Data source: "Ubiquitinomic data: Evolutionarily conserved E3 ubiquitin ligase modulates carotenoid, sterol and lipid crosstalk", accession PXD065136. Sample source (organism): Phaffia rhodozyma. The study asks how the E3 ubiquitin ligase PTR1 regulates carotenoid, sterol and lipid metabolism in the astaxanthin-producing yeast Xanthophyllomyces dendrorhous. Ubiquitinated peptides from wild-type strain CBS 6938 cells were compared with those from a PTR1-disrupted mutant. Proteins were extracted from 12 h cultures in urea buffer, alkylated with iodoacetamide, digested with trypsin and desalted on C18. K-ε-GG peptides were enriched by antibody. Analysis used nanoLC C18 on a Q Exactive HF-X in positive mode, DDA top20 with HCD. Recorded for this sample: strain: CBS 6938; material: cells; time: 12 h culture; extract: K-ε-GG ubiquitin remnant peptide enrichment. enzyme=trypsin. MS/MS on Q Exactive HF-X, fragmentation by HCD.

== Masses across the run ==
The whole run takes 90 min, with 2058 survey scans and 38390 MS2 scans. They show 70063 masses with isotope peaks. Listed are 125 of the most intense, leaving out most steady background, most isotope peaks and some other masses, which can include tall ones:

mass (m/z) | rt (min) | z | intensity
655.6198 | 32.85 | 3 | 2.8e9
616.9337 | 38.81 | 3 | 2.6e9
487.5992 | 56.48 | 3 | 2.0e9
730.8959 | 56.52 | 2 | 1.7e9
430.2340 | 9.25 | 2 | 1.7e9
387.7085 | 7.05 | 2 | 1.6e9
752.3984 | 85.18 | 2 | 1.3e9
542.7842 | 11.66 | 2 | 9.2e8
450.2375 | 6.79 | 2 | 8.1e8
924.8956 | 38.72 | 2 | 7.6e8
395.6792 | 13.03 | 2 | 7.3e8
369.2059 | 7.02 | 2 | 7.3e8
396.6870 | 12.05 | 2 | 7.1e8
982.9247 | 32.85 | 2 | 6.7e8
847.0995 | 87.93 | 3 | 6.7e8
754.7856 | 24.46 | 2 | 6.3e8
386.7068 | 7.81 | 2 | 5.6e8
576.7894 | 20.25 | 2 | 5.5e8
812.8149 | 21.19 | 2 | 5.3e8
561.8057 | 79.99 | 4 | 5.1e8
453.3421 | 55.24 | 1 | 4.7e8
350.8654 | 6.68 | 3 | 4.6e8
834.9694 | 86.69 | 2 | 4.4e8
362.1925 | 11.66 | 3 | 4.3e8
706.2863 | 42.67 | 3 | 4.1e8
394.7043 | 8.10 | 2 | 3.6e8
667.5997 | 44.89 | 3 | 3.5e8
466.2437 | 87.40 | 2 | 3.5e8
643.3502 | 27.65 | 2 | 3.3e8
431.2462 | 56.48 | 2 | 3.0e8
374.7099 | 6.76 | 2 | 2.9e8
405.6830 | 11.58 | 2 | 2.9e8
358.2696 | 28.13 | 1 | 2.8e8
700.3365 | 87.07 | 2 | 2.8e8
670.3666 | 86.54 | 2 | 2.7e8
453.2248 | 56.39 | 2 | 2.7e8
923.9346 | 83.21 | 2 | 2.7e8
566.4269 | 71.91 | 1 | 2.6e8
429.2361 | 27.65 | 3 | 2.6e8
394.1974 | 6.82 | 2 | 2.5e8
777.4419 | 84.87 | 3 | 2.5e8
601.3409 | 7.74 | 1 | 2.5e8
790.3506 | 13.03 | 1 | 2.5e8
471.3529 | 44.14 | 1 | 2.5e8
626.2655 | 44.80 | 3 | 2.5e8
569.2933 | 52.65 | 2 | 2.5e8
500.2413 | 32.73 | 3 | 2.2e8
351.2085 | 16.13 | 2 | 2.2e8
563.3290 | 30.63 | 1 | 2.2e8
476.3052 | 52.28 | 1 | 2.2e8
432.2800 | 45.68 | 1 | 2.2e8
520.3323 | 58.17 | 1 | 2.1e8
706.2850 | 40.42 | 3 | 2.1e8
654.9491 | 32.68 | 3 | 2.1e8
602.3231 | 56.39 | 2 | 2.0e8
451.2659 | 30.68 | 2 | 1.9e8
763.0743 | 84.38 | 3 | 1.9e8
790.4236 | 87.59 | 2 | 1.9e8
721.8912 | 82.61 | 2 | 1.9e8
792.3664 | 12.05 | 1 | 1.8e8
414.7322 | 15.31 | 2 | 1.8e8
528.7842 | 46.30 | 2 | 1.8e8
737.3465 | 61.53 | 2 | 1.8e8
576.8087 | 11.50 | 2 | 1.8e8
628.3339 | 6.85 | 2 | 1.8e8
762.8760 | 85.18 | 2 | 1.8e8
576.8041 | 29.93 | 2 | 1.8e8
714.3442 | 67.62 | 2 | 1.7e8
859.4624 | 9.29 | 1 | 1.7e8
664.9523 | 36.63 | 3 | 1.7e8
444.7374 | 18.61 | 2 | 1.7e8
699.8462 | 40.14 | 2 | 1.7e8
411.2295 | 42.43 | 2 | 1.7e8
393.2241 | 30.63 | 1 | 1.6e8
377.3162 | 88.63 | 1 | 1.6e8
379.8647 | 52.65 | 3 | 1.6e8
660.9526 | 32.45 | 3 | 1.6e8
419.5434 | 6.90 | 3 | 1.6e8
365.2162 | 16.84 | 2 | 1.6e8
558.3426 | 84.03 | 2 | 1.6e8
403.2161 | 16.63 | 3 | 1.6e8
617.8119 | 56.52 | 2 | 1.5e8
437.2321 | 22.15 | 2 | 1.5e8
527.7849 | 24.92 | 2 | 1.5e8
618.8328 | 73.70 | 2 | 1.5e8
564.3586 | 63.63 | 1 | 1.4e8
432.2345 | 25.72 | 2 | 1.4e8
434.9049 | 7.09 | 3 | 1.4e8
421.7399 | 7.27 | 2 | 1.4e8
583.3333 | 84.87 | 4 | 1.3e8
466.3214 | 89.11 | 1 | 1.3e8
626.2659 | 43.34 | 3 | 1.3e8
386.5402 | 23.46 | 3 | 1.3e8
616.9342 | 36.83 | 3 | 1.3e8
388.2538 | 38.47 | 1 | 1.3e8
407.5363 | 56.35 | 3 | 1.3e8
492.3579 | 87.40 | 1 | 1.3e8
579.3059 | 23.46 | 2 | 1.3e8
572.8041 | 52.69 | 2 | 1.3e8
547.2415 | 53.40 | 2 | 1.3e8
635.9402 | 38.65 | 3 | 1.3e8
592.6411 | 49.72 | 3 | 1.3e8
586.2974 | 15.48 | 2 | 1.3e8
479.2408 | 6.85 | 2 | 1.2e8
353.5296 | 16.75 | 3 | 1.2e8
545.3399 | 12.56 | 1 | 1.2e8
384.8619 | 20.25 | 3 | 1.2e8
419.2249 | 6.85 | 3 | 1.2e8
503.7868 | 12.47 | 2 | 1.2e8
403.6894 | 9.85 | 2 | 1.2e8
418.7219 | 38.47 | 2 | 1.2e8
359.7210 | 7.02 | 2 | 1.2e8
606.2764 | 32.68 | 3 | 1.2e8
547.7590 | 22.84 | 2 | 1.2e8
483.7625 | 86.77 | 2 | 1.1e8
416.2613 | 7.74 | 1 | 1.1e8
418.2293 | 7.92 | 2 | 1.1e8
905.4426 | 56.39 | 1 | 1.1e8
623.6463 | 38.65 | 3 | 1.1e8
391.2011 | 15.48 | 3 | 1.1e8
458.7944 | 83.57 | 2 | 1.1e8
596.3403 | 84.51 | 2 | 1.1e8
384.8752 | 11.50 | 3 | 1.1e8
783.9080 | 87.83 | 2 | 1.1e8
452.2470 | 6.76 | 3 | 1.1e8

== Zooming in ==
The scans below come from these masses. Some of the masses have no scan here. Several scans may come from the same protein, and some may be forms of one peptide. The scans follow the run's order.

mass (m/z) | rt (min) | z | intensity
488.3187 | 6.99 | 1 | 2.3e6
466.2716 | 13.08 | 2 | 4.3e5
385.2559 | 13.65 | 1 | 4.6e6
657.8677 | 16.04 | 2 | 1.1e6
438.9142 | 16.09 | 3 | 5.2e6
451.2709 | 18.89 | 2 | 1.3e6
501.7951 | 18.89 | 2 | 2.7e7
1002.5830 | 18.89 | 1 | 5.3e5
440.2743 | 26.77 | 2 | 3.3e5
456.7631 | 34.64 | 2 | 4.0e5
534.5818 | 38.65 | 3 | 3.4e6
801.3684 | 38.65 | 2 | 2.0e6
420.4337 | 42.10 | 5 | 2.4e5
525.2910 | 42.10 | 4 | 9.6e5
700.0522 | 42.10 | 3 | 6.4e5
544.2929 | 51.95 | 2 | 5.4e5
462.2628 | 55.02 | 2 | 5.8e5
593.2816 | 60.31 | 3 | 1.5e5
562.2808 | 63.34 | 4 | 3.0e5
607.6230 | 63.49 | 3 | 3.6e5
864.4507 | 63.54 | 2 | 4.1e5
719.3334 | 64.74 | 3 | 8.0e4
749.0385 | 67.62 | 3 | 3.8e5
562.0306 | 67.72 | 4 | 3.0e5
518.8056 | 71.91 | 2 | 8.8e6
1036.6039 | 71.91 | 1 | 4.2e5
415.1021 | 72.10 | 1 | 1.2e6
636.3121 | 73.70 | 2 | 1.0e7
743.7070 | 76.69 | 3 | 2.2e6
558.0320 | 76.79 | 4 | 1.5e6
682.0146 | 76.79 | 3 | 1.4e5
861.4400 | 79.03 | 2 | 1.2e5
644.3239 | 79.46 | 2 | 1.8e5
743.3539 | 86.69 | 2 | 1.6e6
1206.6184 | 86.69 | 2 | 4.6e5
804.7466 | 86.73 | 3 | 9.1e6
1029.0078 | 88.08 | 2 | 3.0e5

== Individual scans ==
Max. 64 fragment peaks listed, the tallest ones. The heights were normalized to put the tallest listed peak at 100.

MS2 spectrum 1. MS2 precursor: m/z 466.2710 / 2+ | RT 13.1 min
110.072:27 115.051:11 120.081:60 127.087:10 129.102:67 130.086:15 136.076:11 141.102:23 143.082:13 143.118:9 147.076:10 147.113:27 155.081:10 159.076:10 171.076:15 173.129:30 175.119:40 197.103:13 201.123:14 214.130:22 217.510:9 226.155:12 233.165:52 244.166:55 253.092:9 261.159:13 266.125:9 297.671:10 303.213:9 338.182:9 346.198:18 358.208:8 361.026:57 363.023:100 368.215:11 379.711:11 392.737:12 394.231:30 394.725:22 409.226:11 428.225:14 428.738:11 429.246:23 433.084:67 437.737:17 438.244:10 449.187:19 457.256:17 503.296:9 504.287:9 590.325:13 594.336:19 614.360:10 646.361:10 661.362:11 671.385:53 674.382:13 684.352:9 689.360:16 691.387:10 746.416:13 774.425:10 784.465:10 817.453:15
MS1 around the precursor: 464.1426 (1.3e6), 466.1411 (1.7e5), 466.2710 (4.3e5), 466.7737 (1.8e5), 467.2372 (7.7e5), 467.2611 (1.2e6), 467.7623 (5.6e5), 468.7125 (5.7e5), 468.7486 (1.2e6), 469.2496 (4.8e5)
Fragment assignments:
y1-18 129.102
immonium F 120.081
y2 244.166
y5 671.385
a2 233.165
y1 147.113
y4 429.246
y1-17 130.086
internal K[+114.0429]AN 428.225
b2 261.159
y6^2 392.737
y2-18 226.155
y6 784.465
b3 503.296
y3 358.208
Peptide: FLK[+114.0429]ANPK (confidence 99%)

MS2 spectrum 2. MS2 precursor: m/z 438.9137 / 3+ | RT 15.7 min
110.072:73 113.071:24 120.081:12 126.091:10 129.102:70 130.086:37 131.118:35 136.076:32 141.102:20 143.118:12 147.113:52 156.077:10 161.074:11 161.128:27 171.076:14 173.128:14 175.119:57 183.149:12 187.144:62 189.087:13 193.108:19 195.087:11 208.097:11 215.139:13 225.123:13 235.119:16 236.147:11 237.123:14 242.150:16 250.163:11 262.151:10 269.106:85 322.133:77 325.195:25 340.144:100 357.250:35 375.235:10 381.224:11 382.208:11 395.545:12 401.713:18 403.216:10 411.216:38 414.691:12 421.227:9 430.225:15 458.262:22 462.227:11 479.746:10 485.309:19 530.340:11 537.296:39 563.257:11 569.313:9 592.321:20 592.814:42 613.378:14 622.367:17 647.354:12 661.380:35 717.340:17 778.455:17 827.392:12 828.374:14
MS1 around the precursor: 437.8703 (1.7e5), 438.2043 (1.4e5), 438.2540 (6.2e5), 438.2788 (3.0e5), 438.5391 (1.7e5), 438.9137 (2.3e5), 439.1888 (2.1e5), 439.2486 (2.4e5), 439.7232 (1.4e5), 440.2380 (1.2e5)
Fragment assignments:
immonium H 110.072
y1-18 129.102
y1 147.113
y12-17^2 592.814
y11^2 537.296
y1-17 130.086
y3 357.250
y9^2 458.262
y12-18^2 592.321
y5 485.309
y8 778.455
y6 622.367
b2 242.150
b2-17 225.123
b4-18 382.208
b10^2 479.746
Peptide: LQGTHGVHGAPLK (confidence 99%)

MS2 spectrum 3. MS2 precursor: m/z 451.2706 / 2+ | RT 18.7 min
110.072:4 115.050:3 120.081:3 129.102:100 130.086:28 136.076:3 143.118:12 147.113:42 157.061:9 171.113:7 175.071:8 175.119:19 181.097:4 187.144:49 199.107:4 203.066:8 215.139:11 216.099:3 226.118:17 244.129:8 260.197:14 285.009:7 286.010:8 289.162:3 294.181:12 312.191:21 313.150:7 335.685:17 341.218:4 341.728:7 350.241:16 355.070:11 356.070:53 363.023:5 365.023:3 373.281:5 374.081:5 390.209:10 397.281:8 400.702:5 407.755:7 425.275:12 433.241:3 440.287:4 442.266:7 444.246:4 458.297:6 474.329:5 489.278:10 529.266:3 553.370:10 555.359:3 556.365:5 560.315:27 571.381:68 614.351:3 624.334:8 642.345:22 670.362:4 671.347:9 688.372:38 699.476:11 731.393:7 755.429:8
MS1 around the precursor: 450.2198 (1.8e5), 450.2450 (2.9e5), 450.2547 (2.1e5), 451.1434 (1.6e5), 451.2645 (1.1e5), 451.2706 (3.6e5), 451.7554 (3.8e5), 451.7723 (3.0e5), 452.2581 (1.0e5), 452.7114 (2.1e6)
Fragment assignments:
y1-18 129.102
y5 571.381
y1 147.113
y1-17 130.086
b6 642.345
internal PTL 312.191
y6^2 350.241
y2 260.197
internal PTL-18 294.181
internal PTLI 425.275
y6 699.476
y5-18 553.370
b6-18 624.334
b2 203.066
b7 755.429
a2 175.071
precursor-18^2 442.266
y6-17^2 341.728
b3-18 313.150
y7^2 407.755
y3 373.281
y4 474.329
internal KPTL 440.287
a6 614.351
b5 529.266
Peptide: SDKPTLIK (confidence 99%)

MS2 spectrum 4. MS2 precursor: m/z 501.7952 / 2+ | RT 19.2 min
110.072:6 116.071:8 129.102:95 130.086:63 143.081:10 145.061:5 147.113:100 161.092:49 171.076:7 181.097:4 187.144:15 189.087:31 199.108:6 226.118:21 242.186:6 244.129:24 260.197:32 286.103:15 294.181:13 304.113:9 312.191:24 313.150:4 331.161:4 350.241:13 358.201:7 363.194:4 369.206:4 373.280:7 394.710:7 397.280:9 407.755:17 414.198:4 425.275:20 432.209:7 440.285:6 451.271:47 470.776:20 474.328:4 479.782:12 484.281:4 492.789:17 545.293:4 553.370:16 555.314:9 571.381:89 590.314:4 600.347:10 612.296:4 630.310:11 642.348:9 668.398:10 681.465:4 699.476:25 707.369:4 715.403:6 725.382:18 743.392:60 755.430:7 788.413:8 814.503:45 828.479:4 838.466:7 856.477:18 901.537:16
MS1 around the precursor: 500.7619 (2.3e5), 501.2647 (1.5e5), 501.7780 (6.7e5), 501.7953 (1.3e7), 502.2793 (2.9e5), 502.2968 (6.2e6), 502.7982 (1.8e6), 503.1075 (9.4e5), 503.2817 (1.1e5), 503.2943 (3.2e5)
Compared with scan 3, the neutral mass is about 101.05 Da heavier. The two peak together, so the shorter may have broken off the longer in the ion source. Shared peaks include scan 3's y1, y2, y3, y4, y5, y6, y6^2 and y7^2. Shifted by that mass: scan 3's b2 to 304.113 (b3 here), b5 to 630.310 (b6 here), b6 to 743.392 (b7 here), b7 to 856.477 (b8 here).
Fragment assignments:
y1 147.113
y1-18 129.102
y5 571.381
y1-17 130.086
b7 743.392
a2 161.092
y8^2 451.271
y7 814.503
y2 260.197
b2 189.087
y6 699.476
internal PTL 312.191
internal DK 244.129
internal PTLI 425.275
b8 856.477
b7-18 725.382
precursor-18^2 492.789
y7^2 407.755
y8 901.537
y5-18 553.370
b3-18 286.103
y6^2 350.241
internal PTL-18 294.181
b6 630.310
b3 304.113
b4 432.209
y3 373.280
b2-18 171.076
b8-18 838.466
a7 715.403
internal KPTL 440.285
y2-18 242.186
internal PT 199.108
internal SDK 331.161
y4 474.328
internal SDK-18 313.150
internal PT-18 181.097
b7-18^2 363.194
a8 828.479
b4-18 414.198
y6-18 681.465
b6-18 612.296
Peptide: TSDKPTLIK (confidence 99%)

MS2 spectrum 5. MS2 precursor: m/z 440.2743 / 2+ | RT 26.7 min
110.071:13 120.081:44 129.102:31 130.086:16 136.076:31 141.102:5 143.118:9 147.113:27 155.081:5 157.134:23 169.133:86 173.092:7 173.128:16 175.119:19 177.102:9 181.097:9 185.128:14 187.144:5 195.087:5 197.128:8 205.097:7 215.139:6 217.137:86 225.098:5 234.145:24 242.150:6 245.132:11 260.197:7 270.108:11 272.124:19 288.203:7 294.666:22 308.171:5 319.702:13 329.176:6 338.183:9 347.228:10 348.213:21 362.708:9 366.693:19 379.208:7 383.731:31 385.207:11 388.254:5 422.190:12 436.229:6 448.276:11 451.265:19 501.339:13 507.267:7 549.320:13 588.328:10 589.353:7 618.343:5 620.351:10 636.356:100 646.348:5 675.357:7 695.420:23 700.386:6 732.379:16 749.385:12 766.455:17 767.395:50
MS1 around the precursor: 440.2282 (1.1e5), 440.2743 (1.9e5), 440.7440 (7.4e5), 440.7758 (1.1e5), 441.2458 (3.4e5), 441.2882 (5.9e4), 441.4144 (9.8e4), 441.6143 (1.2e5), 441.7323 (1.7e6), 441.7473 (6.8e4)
Fragment assignments:
y7^2 383.731
y1-18 129.102
y1 147.113
a2 157.134
y6 695.420
y6^2 348.213
y7 766.455
y1-17 130.086
b2 185.128
immonium H 110.071
y4 501.339
y5^2 319.702
b6 620.351
b4 379.208
y2 260.197
internal GHLQ 436.229
b3 242.150
internal GHL 308.171
y3 388.254
Peptide: LAGHLQLK (confidence 99%)

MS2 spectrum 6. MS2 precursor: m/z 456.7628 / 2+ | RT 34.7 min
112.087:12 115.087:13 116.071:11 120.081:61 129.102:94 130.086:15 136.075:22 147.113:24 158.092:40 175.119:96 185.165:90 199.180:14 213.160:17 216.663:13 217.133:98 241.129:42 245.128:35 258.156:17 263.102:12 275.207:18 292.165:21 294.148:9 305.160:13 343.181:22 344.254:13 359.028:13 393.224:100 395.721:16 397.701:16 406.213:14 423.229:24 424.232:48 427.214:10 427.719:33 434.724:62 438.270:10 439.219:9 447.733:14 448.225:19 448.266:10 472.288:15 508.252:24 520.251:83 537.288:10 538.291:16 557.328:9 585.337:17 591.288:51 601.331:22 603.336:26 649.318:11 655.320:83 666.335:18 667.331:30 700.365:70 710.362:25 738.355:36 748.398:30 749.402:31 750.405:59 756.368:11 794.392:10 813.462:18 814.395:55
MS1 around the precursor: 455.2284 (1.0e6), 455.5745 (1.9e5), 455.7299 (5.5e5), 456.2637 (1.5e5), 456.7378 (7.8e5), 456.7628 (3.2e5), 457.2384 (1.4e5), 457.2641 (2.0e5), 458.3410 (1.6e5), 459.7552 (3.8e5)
Fragment assignments:
y1-18 129.102
a2 185.165
y5 700.365
immonium F 120.081
b6-18 748.398
y1 147.113
immonium Y 136.075
y2 275.207
y4 585.337
b2 213.160
y1-17 130.086
y3 438.270
Peptide: VIDFYKK (confidence 99%)
Probably co-isolated: TRFDAFR, charge 2, m/z 456.74; its peaks: y1 175.119, b2 258.156, y3 393.224, y4 508.252, b4 520.251, b5 591.288, y5 655.320, b6 738.355

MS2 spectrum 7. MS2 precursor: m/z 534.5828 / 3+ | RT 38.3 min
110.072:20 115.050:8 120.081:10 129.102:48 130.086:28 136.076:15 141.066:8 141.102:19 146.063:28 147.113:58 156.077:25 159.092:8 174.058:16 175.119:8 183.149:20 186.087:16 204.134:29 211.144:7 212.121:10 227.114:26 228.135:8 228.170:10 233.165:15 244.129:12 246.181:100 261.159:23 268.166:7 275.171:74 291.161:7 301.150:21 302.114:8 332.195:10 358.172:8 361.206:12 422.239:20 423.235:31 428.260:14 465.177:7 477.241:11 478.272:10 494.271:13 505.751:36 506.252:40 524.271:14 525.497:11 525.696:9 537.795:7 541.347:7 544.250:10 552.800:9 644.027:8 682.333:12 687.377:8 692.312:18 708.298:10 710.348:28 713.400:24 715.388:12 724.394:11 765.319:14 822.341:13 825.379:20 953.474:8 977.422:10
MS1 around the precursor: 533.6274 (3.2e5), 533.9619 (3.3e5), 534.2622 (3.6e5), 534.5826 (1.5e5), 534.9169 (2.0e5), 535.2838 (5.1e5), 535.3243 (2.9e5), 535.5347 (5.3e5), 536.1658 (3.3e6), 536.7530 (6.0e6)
Fragment assignments:
y4 423.235
y2 227.114
y1 156.077
immonium H 110.072
b8 692.312
b2 186.087
y5 494.271
y7 682.333
y4^2 212.121
b11 977.422
Peptide: ANSGHPGAPMGMAPVAH (confidence 99%)

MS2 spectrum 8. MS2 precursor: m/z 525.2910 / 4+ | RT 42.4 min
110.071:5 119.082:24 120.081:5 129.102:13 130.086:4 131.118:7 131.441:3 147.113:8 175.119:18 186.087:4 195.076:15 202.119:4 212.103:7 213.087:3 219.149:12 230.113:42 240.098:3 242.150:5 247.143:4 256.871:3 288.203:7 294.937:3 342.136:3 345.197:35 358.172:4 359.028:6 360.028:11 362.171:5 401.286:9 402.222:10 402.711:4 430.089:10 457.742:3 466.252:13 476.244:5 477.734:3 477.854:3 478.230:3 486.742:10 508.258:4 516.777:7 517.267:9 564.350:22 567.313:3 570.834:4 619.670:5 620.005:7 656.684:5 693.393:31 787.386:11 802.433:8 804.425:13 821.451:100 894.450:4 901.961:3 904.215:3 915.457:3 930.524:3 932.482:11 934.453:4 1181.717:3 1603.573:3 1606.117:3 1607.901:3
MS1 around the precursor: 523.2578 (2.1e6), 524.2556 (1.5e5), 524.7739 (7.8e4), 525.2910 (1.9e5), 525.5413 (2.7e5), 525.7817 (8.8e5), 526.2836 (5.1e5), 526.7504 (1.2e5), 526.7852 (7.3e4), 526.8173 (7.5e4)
Fragment assignments:
y1-18 129.102
y1 147.113
y8 802.433
y19^3 M+1 620.005
y19^3 619.670
immonium H 110.071
b2 242.150
y11^2 570.834
y1-17 130.086
y9 930.524
Peptide: LQGTHGVHGAPLKADDIAAVK (confidence 90%)
Probably co-isolated: TQQEYLLR, charge 2, m/z 525.78; its peaks: y1 175.119, b2 230.113, y2 288.203, b3 358.172, y3 401.286, y4 564.350, y5 693.393, y6 821.451

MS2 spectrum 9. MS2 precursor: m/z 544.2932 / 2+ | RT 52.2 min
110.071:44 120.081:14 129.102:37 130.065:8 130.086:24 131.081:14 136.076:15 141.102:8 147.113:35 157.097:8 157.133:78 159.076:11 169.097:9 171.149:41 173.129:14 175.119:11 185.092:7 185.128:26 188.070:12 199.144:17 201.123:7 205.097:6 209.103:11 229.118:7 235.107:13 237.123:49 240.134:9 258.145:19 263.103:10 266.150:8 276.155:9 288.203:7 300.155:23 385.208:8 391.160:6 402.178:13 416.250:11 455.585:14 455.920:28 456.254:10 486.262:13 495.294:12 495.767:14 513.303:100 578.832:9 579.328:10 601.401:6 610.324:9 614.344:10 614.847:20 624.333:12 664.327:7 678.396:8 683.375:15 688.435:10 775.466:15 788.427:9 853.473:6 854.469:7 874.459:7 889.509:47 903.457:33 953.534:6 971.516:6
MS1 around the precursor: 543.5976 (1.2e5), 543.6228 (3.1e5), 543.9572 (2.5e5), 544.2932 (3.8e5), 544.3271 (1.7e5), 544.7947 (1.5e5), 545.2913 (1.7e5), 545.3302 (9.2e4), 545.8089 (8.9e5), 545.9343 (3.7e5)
Fragment assignments:
y5 513.303
a2 157.133
y1-18 129.102
y1 147.113
y8 903.457
b2 185.128
y1-17 130.086
b3 300.155
immonium F 120.081
y6-17 624.333
y5-18 495.294
y4 416.250
y7 788.427
internal PPA 266.150
internal DFQ 391.160
Peptide: AIDFQPPATK (confidence 99%)
Probably co-isolated: VVNSSSIILR, charge 2, m/z 544.33; its peaks: y1 175.119, b2 199.144, y2 288.203, y5 601.401, y6 688.435, y7 775.466, y8 889.509

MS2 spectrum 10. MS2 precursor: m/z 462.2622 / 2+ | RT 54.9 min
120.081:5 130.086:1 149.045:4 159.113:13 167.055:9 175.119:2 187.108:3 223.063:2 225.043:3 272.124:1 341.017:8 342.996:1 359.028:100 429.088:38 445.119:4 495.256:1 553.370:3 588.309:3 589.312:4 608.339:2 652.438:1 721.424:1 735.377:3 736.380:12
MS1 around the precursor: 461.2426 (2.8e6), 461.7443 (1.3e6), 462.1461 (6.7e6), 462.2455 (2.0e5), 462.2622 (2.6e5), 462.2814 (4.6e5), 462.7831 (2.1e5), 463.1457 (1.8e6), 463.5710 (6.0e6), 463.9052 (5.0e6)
Fragment assignments:
immonium F 120.081
y6 608.339
y5 495.256
y7 721.424
y1-17 130.086
Peptide: TTIIGFGSK (confidence 80%)

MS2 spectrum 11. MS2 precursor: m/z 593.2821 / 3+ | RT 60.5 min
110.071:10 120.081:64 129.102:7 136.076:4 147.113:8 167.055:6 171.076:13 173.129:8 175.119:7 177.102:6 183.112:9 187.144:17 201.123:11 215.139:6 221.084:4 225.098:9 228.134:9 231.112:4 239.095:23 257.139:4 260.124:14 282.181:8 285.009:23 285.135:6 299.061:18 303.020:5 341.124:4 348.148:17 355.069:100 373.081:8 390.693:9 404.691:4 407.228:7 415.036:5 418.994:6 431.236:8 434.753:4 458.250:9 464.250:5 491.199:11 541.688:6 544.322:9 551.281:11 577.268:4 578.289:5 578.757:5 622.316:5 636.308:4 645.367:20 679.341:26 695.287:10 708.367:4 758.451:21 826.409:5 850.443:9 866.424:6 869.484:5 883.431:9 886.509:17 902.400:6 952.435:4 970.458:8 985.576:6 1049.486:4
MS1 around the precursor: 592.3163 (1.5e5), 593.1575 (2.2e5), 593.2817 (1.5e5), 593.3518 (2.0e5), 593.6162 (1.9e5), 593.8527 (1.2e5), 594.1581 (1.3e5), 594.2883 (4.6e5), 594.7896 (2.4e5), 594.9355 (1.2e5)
Fragment assignments:
immonium F 120.081
y7 679.341
b6^2 348.148
y5 551.281
b4 491.199
immonium H 110.071
b6 695.287
y9 883.431
b2 225.098
y10 970.458
y1 147.113
y1-18 129.102
y3 407.228
y8 826.409
b11^2 578.757
y4 464.250
y6 622.316
b9 952.435
immonium Y 136.076
b7^2 404.691
Peptide: SHEHFGLSGFGASGPYK (confidence 99%)

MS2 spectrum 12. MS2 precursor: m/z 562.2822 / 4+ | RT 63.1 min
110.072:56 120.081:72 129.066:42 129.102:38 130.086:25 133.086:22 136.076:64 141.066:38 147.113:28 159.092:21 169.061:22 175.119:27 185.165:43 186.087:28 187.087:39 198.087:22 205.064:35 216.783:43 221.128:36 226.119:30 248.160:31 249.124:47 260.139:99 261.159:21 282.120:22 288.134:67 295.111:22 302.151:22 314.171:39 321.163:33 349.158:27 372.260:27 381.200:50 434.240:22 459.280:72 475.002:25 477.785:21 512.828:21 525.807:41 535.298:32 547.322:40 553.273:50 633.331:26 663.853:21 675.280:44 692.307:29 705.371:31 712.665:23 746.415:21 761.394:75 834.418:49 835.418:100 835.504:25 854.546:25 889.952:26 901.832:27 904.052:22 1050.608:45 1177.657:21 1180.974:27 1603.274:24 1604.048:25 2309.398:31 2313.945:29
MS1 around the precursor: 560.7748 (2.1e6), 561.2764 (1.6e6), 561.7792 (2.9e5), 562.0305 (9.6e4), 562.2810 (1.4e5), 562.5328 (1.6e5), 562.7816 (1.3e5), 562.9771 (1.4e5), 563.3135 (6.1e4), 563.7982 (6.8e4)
Fragment assignments:
immonium H 110.072
y9 1050.608
b8-17 675.280
y9^2 525.807
y4 547.322
y1-18 129.102
y2 248.160
b8 692.307
b2 186.087
y1 147.113
y17^2 889.952
y1-17 130.086
y3 434.240
b2-17 169.061
immonium W 159.092
Peptide: ANSGHPGAPM[+15.9949]GMAPVAHVLWTK at M+1 (confidence 55%); alternatively ANSGHPGAPMGM[+15.9949]APVAHVLWTK at M+1 (confidence 35%)

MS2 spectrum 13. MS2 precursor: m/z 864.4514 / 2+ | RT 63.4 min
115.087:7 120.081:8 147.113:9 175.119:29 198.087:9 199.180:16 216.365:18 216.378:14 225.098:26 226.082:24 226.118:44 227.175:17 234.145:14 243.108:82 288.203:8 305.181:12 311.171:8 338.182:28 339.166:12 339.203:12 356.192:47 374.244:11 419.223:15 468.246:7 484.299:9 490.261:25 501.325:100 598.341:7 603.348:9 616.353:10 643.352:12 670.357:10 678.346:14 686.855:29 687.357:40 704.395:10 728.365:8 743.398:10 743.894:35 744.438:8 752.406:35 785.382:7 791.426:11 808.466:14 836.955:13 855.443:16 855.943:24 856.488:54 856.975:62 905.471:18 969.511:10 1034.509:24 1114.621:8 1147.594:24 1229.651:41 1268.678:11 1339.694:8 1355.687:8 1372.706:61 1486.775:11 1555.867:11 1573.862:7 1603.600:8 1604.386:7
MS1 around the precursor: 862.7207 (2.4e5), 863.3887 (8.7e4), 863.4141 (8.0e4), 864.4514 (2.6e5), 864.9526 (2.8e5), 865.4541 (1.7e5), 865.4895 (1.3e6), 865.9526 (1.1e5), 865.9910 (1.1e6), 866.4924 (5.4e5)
Fragment assignments:
b2 243.108
y13 1372.706
b3 356.192
internal PQ 226.118
y13^2 M+1 687.357
y13^2 686.855
b3-18 338.182
b2-18 225.098
y5 490.261
b2-17 226.082
y10 1034.509
precursor-17^2 855.943
y11 1147.594
y9 905.471
precursor-18^2 855.443
y4 419.223
y13-17^2 678.346
y2 234.145
internal LPQ 339.203
y3 305.181
b3-17 339.166
y8 791.426
y14^2 743.398
y7 704.395
y1 147.113
y6 603.348
y13-17 1355.687
internal PQLE 468.246
Peptide: QNLPQLENSTIANASK (confidence 99%)

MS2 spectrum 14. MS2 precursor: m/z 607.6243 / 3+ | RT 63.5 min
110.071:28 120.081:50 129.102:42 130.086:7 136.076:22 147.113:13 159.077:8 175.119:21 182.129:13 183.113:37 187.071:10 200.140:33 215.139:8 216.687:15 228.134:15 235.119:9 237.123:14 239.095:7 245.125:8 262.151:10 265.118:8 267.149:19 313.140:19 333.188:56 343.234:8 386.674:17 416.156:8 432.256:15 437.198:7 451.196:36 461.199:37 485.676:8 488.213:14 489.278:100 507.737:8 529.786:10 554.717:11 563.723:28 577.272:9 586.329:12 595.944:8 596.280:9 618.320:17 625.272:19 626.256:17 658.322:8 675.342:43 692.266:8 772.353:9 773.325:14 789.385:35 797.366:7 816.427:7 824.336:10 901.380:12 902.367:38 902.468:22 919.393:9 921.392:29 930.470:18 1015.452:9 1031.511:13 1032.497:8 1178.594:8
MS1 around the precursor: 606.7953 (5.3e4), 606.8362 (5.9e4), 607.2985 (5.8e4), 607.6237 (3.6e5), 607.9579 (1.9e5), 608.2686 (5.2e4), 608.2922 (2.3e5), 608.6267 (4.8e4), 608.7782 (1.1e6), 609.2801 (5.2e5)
Fragment assignments:
y5 489.278
y3 333.188
immonium F 120.081
y7 675.342
b7-17 902.367
b7-18^2 451.196
y8 789.385
a2 200.140
immonium H 110.071
y9 902.468
immonium Y 136.076
y1 175.119
b5-18 625.272
b5-18^2 313.140
b6-18^2 386.674
y6 618.320
b5-17 626.256
y4 432.256
b2 228.134
b6-17 773.325
b4-18 488.213
y10 1031.511
b7-18 901.380
y2 262.151
internal GE 187.071
b7 919.393
b8-17 1015.452
b8-18^2 507.737
internal AS 159.077
y12^2 658.322
y2-17 245.125
internal YDH 416.156
y14^2 797.366
Peptide: QVYDHFELNGEGVASR (confidence 99%)

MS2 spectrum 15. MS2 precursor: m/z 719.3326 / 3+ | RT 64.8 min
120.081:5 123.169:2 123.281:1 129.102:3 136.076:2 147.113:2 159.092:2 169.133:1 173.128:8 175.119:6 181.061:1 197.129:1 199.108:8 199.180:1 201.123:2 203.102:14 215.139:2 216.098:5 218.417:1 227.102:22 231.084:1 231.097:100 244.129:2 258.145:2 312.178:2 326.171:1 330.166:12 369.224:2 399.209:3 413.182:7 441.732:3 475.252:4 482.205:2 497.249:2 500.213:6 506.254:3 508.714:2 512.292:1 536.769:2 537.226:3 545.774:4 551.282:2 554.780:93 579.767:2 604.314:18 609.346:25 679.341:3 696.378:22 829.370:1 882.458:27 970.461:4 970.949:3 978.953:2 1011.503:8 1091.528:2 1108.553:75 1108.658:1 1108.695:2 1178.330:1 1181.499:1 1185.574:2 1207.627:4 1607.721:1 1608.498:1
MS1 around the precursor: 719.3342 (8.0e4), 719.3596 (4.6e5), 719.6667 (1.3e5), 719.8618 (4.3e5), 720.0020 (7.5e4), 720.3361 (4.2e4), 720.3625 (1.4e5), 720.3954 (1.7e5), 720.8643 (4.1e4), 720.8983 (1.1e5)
Compared with scan 11, this peptide measures about 378.15 Da heavier. Recurring here: scan 11's y1, y5, y7 and y10. Shifted by that mass, divided by the ion's charge: that scan's b6^2 to 537.226 (b9^2 here).
Fragment assignments:
y6-18 604.314
b2 216.098
immonium F 120.081
y10 970.461
y1-18 129.102
y7 679.341
y18^2 970.949
b9^2 537.226
y1 147.113
y5 551.282
immonium Y 136.076
b8^2 508.714
Peptide: SQYSHEHFGLSGFGASGPYK (confidence 90%)

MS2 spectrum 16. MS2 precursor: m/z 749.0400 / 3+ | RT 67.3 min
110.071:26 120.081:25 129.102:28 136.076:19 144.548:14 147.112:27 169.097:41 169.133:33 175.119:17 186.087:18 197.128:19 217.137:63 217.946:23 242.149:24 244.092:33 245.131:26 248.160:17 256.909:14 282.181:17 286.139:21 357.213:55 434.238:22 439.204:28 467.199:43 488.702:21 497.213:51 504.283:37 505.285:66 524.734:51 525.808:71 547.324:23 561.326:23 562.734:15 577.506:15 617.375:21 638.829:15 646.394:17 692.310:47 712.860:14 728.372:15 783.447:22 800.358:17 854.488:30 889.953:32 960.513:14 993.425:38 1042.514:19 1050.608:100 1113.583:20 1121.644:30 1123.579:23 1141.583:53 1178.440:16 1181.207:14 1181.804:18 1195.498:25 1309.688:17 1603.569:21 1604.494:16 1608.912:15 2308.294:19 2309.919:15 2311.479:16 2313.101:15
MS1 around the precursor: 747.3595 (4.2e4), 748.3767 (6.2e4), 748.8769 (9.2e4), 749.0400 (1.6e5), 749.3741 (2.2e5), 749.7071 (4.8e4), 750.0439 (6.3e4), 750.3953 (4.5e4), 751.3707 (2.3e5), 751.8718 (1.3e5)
Fragment assignments:
y9 1050.608
y9^2 525.808
b11^2 497.213
b8 692.310
b5 467.199
internal AP 169.097
b11 993.425
internal PV-28 169.133
y17^2 889.953
y7 854.488
y10 1121.644
y1-18 129.102
a5 439.204
y1 147.112
immonium H 110.071
b13 1195.498
y10^2 561.326
y4 547.324
y3 434.238
y6 783.447
internal PVAHVL 617.375
b11-17^2 488.702
internal PV 197.128
b2 186.087
b17^2 800.358
y2 248.160
y5 646.394
b12^2 562.734
Peptide: ANSGHPGAPM[+15.9949]GMAPVAHVLWTK (confidence 98%)

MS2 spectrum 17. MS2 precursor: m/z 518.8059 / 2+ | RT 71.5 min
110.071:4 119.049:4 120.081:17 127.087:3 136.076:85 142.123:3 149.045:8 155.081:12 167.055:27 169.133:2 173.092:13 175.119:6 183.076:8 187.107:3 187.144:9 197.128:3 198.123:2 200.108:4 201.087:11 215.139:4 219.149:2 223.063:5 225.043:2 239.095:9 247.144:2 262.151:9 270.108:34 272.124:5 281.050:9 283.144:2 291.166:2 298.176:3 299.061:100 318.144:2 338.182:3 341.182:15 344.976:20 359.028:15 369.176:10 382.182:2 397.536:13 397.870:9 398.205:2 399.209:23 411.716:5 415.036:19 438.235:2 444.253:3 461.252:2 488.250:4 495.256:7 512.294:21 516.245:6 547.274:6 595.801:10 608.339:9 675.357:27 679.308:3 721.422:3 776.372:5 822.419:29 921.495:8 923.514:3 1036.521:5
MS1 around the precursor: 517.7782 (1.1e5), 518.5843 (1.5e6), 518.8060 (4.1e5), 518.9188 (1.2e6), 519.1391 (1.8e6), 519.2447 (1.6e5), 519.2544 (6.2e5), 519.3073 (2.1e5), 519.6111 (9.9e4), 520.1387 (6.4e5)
Fragment assignments:
immonium F 120.081
y6 608.339
a2 187.144
y5 495.256
b2 215.139
b3-18 298.176
y7 721.422
y9 923.514
b2-18 197.128
y3 291.166
y4 438.235
Peptide: LTTIIGFGSK (confidence 90%)

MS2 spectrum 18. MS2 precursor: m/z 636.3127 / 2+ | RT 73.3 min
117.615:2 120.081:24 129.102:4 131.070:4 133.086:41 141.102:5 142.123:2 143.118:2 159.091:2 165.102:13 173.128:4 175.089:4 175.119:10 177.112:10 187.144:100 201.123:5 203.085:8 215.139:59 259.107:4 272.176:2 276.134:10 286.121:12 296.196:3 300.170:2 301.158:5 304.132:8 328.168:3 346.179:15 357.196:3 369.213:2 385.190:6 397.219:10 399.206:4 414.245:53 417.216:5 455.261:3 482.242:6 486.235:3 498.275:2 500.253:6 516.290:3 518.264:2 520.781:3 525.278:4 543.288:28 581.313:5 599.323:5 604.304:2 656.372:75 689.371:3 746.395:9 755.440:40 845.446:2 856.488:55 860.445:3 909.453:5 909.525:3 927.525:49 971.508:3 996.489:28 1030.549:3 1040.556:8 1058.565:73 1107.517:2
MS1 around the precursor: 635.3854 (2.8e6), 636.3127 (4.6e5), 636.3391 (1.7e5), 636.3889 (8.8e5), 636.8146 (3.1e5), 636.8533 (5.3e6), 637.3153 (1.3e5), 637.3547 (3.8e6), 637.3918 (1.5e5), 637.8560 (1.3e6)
Fragment assignments:
y8 996.489
immonium F 120.081
y1 175.119
b2 276.134
y6 746.395
y7 909.453
b2-17 259.107
y5 689.371
immonium W 159.091
y9-17 1107.517
Peptide: FQSYGWNTLR (confidence 90%)
Probably co-isolated: TIMATVLEPAAR, charge 2, m/z 636.85; its peaks: b2 215.139, b3 346.179, y4 414.245, b4 417.216, b5 518.264, y5 543.288, y6 656.372, y7 755.440, y8 856.488, y9 927.525, y10 1058.565

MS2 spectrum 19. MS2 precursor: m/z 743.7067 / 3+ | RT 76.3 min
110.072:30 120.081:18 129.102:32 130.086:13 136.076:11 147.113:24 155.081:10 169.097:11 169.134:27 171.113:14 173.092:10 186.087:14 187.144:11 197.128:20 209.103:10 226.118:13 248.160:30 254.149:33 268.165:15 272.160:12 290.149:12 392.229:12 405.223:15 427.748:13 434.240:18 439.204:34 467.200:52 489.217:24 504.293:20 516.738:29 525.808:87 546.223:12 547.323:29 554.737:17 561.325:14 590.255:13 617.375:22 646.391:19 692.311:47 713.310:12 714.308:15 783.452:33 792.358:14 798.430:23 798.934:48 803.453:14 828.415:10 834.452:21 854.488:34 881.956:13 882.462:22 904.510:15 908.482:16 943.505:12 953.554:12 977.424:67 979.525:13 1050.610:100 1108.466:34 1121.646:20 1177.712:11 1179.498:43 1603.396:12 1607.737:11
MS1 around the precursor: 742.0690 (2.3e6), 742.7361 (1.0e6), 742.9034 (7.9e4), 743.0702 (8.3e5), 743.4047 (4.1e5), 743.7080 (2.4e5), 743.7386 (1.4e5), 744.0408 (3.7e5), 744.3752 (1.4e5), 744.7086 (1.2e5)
Against scan 16, this peptide measures about 16.00 Da lighter. Recurring here: scan 16's y4, y5, y6, y7, y9, y9^2, y10 and y10^2. Moved by the same mass, divided by the ion's charge: scan 16's b11 to 977.424, b11^2 to 489.217, b12^2 to 554.737, b13 to 1179.498, b17^2 to 792.358.
Fragment assignments:
y9 1050.610
y9^2 525.808
b11 977.424
b5 467.200
b8 692.311
b13 1179.498
a5 439.204
y7 854.488
b12 1108.466
y6 783.452
y1-18 129.102
y2 248.160
immonium H 110.072
y4 547.323
internal PV-28 169.134
b11^2 489.217
y1 147.113
y17^2 M+1 882.462
internal PVAHVL 617.375
internal PV 197.128
internal PVAHV 504.293
y10 1121.646
y5 646.391
y3 434.240
b12^2 554.737
internal APV 268.165
internal PVAH 405.223
y10^2 561.325
internal VA 171.113
b2 186.087
b17^2 792.358
b13^2 590.255
y7^2 427.748
internal PGA 226.118
y17^2 881.956
y1-17 130.086
b12-17^2 546.223
y8 953.554
y6^2 392.229
internal AP 169.097
internal AH 209.103
internal PG 155.081
Peptide: ANSGHPGAPMGMAPVAHVLWTK (confidence 99%)

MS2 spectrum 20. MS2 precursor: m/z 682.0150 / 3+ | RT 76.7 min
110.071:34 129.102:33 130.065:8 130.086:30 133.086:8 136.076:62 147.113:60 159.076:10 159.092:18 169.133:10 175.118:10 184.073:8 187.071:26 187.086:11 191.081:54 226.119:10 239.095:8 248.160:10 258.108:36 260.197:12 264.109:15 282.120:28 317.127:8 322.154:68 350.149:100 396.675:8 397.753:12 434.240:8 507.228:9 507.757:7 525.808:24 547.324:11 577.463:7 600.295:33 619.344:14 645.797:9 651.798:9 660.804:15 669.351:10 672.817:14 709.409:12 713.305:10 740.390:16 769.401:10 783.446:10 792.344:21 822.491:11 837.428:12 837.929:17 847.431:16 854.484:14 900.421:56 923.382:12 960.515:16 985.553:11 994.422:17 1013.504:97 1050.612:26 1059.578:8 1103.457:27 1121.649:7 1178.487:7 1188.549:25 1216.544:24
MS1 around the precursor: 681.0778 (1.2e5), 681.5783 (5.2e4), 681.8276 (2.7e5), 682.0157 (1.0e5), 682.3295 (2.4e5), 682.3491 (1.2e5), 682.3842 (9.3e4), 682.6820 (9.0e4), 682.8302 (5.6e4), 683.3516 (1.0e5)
Compared with scan 19, this peptide measures about 185.08 Da lighter. The peaks in common include scan 19's y2, y3, y4, y6, y7, y9, y9^2 and y10. Moved by the same mass, divided by the ion's charge: that scan's b5 to 282.120 (b3 here), b8 to 507.228 (b6 here), b11 to 792.344 (b9 here), b11^2 to 396.675 (b9^2 here), b12 to 923.382 (b10 here).
Fragment assignments:
y1 147.113
immonium H 110.071
y1-18 129.102
y1-17 130.086
b3 282.120
y9 1050.612
y9^2 525.808
b9 792.344
immonium W 159.092
b11 994.422
b3-18 264.109
y7 854.484
b10 923.382
y4 547.324
y14^2 769.401
internal PGA 226.119
y6 783.446
y2 248.160
b6 507.228
b9^2 396.675
y3 434.240
y10 1121.649
Peptide: SGHPGAPMGMAPVAHVLWTK (confidence 99%)

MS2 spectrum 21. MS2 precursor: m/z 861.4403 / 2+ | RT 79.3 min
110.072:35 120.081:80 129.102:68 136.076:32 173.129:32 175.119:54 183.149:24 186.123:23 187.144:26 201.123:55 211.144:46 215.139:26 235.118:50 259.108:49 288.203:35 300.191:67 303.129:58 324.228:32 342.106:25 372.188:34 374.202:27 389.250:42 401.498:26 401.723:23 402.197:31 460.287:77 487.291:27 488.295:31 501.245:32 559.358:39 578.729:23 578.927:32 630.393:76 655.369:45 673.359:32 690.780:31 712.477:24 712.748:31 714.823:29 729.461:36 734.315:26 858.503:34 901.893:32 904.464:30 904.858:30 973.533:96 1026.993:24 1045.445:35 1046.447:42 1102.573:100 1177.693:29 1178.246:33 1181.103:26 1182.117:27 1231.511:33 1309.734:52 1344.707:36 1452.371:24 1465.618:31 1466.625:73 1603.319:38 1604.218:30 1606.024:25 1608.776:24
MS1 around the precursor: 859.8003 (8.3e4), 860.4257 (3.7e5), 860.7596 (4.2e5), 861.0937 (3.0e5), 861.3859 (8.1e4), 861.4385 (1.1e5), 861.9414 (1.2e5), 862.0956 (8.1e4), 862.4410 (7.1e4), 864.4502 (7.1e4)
Fragment assignments:
y10 1102.573
y9 973.533
immonium F 120.081
y4 460.287
y6 630.393
y1 175.119
b2-18 259.108
y3 389.250
y5 559.358
y7 729.461
y11 1344.707
y2 288.203
y8 858.503
Peptide: [+42.0106]-SFTK[+114.0429]EDEVAVATIR (confidence 99%)

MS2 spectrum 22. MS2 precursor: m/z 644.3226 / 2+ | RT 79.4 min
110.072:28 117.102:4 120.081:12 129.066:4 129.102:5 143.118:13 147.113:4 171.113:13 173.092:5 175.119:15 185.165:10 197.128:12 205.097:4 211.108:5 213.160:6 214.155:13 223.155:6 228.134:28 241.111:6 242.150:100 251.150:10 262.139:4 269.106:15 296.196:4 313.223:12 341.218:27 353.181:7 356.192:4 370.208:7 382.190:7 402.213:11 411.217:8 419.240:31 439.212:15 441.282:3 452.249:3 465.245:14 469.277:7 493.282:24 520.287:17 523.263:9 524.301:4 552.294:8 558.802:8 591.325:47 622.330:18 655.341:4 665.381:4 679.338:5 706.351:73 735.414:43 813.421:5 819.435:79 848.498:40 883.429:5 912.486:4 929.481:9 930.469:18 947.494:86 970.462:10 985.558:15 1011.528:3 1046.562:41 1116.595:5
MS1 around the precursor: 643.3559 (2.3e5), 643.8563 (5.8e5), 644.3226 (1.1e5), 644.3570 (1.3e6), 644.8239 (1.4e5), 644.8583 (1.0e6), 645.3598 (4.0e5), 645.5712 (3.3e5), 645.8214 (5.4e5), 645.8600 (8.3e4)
Relative to scan 11, this peptide measures about 490.19 Da lighter. Recurring here: that scan's y1, y7, y9 and y10. Shifted by that mass: scan 11's b6 to 205.097 (b2 here).
Fragment assignments:
immonium F 120.081
y10 970.462
y9 883.429
y7 679.338
y1-18 129.102
y1 147.113
b2 205.097
Peptide: FGLSGFGASGPYK (confidence 80%)

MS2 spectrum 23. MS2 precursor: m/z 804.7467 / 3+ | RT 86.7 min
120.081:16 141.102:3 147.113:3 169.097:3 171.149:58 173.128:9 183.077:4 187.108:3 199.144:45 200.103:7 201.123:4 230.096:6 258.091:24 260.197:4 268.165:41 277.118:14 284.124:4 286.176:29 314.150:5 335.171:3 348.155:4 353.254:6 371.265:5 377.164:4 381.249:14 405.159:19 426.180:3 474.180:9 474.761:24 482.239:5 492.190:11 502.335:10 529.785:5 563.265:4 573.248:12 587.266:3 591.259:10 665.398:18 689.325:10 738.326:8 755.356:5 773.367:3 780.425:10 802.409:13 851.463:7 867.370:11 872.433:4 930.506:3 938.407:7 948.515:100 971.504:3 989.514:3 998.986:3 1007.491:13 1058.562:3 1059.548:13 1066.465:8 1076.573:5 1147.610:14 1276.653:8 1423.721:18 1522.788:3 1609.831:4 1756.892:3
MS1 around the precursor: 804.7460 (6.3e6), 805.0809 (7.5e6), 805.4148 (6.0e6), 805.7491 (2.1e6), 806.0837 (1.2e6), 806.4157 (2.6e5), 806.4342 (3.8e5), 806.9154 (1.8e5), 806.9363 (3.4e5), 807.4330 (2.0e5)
Fragment assignments:
y7 948.515
a2 171.149
b2 199.144
b3-18 268.165
b3 286.176
y7^2 474.761
internal PC[+57.0215] 258.091
internal PC[+57.0215]F 405.159
y11 1423.721
y4 665.398
immonium F 120.081
internal FE 277.118
y9 1147.610
b4-18 381.249
y16^2 1007.491
internal PADYK[+114.0429]L 802.409
y8-17 1059.548
internal PC[+57.0215]FS 492.190
internal PC[+57.0215]FSV 591.259
y3 502.335
internal PADYK[+114.0429] 689.325
y5 780.425
internal SL-28 173.128
y10 1276.653
internal PC[+57.0215]FSVF 738.326
internal AQ 200.103
y6 851.463
internal PC[+57.0215]-28 230.096
y8 1076.573
y8-18^2 529.785
y13 1609.831
b8-18 872.433
internal FEA 348.155
internal PAD 284.124
internal SL 201.123
y2 260.197
b9-18 971.504
y12 1522.788
y7-18 930.506
y1 147.113
y16-17^2 998.986
internal VS 187.108
internal PA 169.097
y14 1756.892
y8-18 1058.562
b9 989.514
internal PA-28 141.102
Peptide: VVSLPC[+57.0215]FSVFEAQPADYK[+114.0429]LK (confidence 99%)

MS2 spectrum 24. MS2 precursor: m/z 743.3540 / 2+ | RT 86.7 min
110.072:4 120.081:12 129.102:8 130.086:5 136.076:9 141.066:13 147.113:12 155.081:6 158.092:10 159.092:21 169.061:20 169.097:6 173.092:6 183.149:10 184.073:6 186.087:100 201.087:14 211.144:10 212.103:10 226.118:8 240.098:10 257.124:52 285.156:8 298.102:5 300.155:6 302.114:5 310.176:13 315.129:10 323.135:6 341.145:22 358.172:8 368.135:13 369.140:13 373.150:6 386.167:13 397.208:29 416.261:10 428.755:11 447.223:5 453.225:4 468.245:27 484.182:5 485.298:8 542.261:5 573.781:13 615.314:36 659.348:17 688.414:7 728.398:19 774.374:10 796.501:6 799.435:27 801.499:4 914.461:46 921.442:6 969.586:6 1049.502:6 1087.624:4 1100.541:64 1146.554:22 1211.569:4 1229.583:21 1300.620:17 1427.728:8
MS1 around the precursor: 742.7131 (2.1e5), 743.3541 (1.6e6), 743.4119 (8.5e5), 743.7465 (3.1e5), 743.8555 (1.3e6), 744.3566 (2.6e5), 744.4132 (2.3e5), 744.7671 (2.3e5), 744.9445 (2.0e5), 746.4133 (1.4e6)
Fragment assignments:
b2 186.087
y9 1100.541
b3 257.124
y8 914.461
y5 615.314
y3 397.208
y7 799.435
y4 468.245
immonium W 159.092
y10 1229.583
b2-17 169.061
y6 728.398
y11 1300.620
internal AE 201.087
b4-17 369.140
b4 386.167
y2 310.176
immonium F 120.081
y1 147.113
internal NAE 315.129
a2 158.092
b3-17 240.098
immonium Y 136.076
y1-18 129.102
a4 358.172
internal AE-28 173.092
internal DAL 300.155
internal WDA 373.150
internal WD 302.114
internal DALF 447.223
y9-17^2 542.261
y1-17 130.086
y10-18 1211.569
Peptide: ANAEWDALFASYK (confidence 99%)

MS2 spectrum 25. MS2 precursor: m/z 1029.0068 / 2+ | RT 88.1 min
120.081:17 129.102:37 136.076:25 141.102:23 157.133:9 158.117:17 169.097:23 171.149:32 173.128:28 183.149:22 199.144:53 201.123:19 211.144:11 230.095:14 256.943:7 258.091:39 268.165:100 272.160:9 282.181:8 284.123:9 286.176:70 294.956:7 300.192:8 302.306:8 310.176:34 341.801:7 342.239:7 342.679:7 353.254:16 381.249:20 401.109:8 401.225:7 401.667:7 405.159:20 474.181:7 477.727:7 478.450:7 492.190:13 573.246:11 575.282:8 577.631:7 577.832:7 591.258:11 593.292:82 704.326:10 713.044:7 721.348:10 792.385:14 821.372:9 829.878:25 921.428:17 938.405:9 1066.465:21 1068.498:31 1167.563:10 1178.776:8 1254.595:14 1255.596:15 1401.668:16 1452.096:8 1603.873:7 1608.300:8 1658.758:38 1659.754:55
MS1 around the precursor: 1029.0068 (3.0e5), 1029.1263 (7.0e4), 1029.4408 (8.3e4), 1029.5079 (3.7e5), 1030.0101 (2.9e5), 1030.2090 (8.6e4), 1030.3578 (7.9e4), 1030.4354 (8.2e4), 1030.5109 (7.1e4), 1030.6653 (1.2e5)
Relative to scan 23, the neutral mass is about 355.22 Da lighter. Recurring here: scan 23's b2 and b3. Moved by the same mass: that scan's y4 to 310.176 (y2 here), y7 to 593.292 (y5 here), y8 to 721.348 (y6 here), y9 to 792.385 (y7 here), y10 to 921.428 (y8 here).
Fragment assignments:
b3-18 268.165
y5 593.292
b3 286.176
y14 M+1 1659.754
b2 199.144
internal PC[+57.0215] 258.091
y14 1658.758
y1-18 129.102
y2 310.176
a2 171.149
y9 1068.498
internal SL-28 173.128
y14^2 829.878
immonium Y 136.076
internal PA-28 141.102
internal PA 169.097
internal LP-28 183.149
b4-18 381.249
internal PC[+57.0215]F 405.159
internal SL 201.123
immonium F 120.081
y8 921.428
y12 1401.668
y11 M+1 1255.596
y7 792.385
y11 1254.595
internal PC[+57.0215]-28 230.095
internal PC[+57.0215]FS 492.190
internal LP 211.144
internal PC[+57.0215]FSV 591.258
y6 721.348
y6-17 704.326
y10 1167.563
internal PAD 284.123
y14-17^2 821.372
internal VSL-18 282.181
y5-18 575.282
internal VSL 300.192
Peptide: VVSLPC[+57.0215]FSVFEAQPADYK (confidence 99%)

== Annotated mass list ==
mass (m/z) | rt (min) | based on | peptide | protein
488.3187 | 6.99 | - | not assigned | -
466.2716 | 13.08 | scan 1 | FLK[+114.0429]ANPK | Transketolase (A0A0F7SRS6)
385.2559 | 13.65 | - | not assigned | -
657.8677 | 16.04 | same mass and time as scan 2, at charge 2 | LQGTHGVHGAPLK | Transketolase (A0A0F7SRS6)
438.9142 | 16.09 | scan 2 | LQGTHGVHGAPLK | Transketolase (A0A0F7SRS6)
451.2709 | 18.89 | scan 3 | SDKPTLIK | Transketolase (A0A0F7SRS6)
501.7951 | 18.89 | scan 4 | TSDKPTLIK | Transketolase (A0A0F7SRS6)
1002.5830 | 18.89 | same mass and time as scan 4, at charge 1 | TSDKPTLIK | Transketolase (A0A0F7SRS6)
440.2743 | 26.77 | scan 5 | LAGHLQLK | Transketolase (A0A0F7SRS6)
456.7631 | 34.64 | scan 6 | VIDFYKK | Transketolase (A0A0F7SRS6)
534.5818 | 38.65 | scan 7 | ANSGHPGAPMGMAPVAH | Transketolase (A0A0F7SRS6)
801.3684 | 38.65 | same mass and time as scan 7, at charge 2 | ANSGHPGAPMGMAPVAH | Transketolase (A0A0F7SRS6)
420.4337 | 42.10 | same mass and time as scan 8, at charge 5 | LQGTHGVHGAPLKADDIAAVK | Transketolase (A0A0F7SRS6)
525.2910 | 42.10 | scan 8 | LQGTHGVHGAPLKADDIAAVK | Transketolase (A0A0F7SRS6)
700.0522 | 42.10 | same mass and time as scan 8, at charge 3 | LQGTHGVHGAPLKADDIAAVK | Transketolase (A0A0F7SRS6)
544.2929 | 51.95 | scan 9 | AIDFQPPATK | Transketolase (A0A0F7SRS6)
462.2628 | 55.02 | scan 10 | TTIIGFGSK (uncertain) | Transketolase (A0A0F7SRS6), if the peptide is right
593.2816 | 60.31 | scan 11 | SHEHFGLSGFGASGPYK | Transketolase (A0A0F7SRS6)
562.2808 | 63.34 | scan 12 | ANSGHPGAPM[+15.9949]GMAPVAHVLWTK at M+1 (site uncertain) | Transketolase (A0A0F7SRS6)
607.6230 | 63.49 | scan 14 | QVYDHFELNGEGVASR | Transketolase (A0A0F7SRS6)
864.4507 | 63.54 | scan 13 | QNLPQLENSTIANASK | Transketolase (A0A0F7SRS6)
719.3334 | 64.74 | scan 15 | SQYSHEHFGLSGFGASGPYK | Transketolase (A0A0F7SRS6)
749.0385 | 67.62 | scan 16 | ANSGHPGAPM[+15.9949]GMAPVAHVLWTK | Transketolase (A0A0F7SRS6)
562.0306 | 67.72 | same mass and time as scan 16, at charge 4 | ANSGHPGAPM[+15.9949]GMAPVAHVLWTK | Transketolase (A0A0F7SRS6)
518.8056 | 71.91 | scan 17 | LTTIIGFGSK | Transketolase (A0A0F7SRS6)
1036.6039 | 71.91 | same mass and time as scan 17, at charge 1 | LTTIIGFGSK | Transketolase (A0A0F7SRS6)
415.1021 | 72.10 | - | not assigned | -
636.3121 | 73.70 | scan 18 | FQSYGWNTLR | Transketolase (A0A0F7SRS6)
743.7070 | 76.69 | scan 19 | ANSGHPGAPMGMAPVAHVLWTK | Transketolase (A0A0F7SRS6)
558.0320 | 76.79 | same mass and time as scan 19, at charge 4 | ANSGHPGAPMGMAPVAHVLWTK | Transketolase (A0A0F7SRS6)
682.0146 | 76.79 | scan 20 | SGHPGAPMGMAPVAHVLWTK | Transketolase (A0A0F7SRS6)
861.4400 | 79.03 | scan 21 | [+42.0106]-SFTK[+114.0429]EDEVAVATIR | Transketolase (A0A0F7SRS6)
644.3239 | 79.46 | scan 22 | FGLSGFGASGPYK (uncertain) | Transketolase (A0A0F7SRS6), if the peptide is right
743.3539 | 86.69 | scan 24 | ANAEWDALFASYK | Transketolase (A0A0F7SRS6)
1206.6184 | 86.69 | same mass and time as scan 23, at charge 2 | VVSLPC[+57.0215]FSVFEAQPADYK[+114.0429]LK | Transketolase (A0A0F7SRS6)
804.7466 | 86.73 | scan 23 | VVSLPC[+57.0215]FSVFEAQPADYK[+114.0429]LK | Transketolase (A0A0F7SRS6)
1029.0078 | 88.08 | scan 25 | VVSLPC[+57.0215]FSVFEAQPADYK | Transketolase (A0A0F7SRS6)

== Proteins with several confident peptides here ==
- Scans 1, 2, 3, 4, 5, 6, 7, 8, 9, 11, 12, 13, 14, 15, 16, 17, 18, 19, 20, 21, 23, 24 and 25: 21 peptides of Transketolase (A0A0F7SRS6, Phaffia rhodozyma). These scans cover residues 2-15, 25-53, 172-179, 208-217, 237-276, 307-319, 393-402, 527-542, 583-602, 622-657 and 661-667 of its 686 residues. Scans 10 and 22 may belong here too.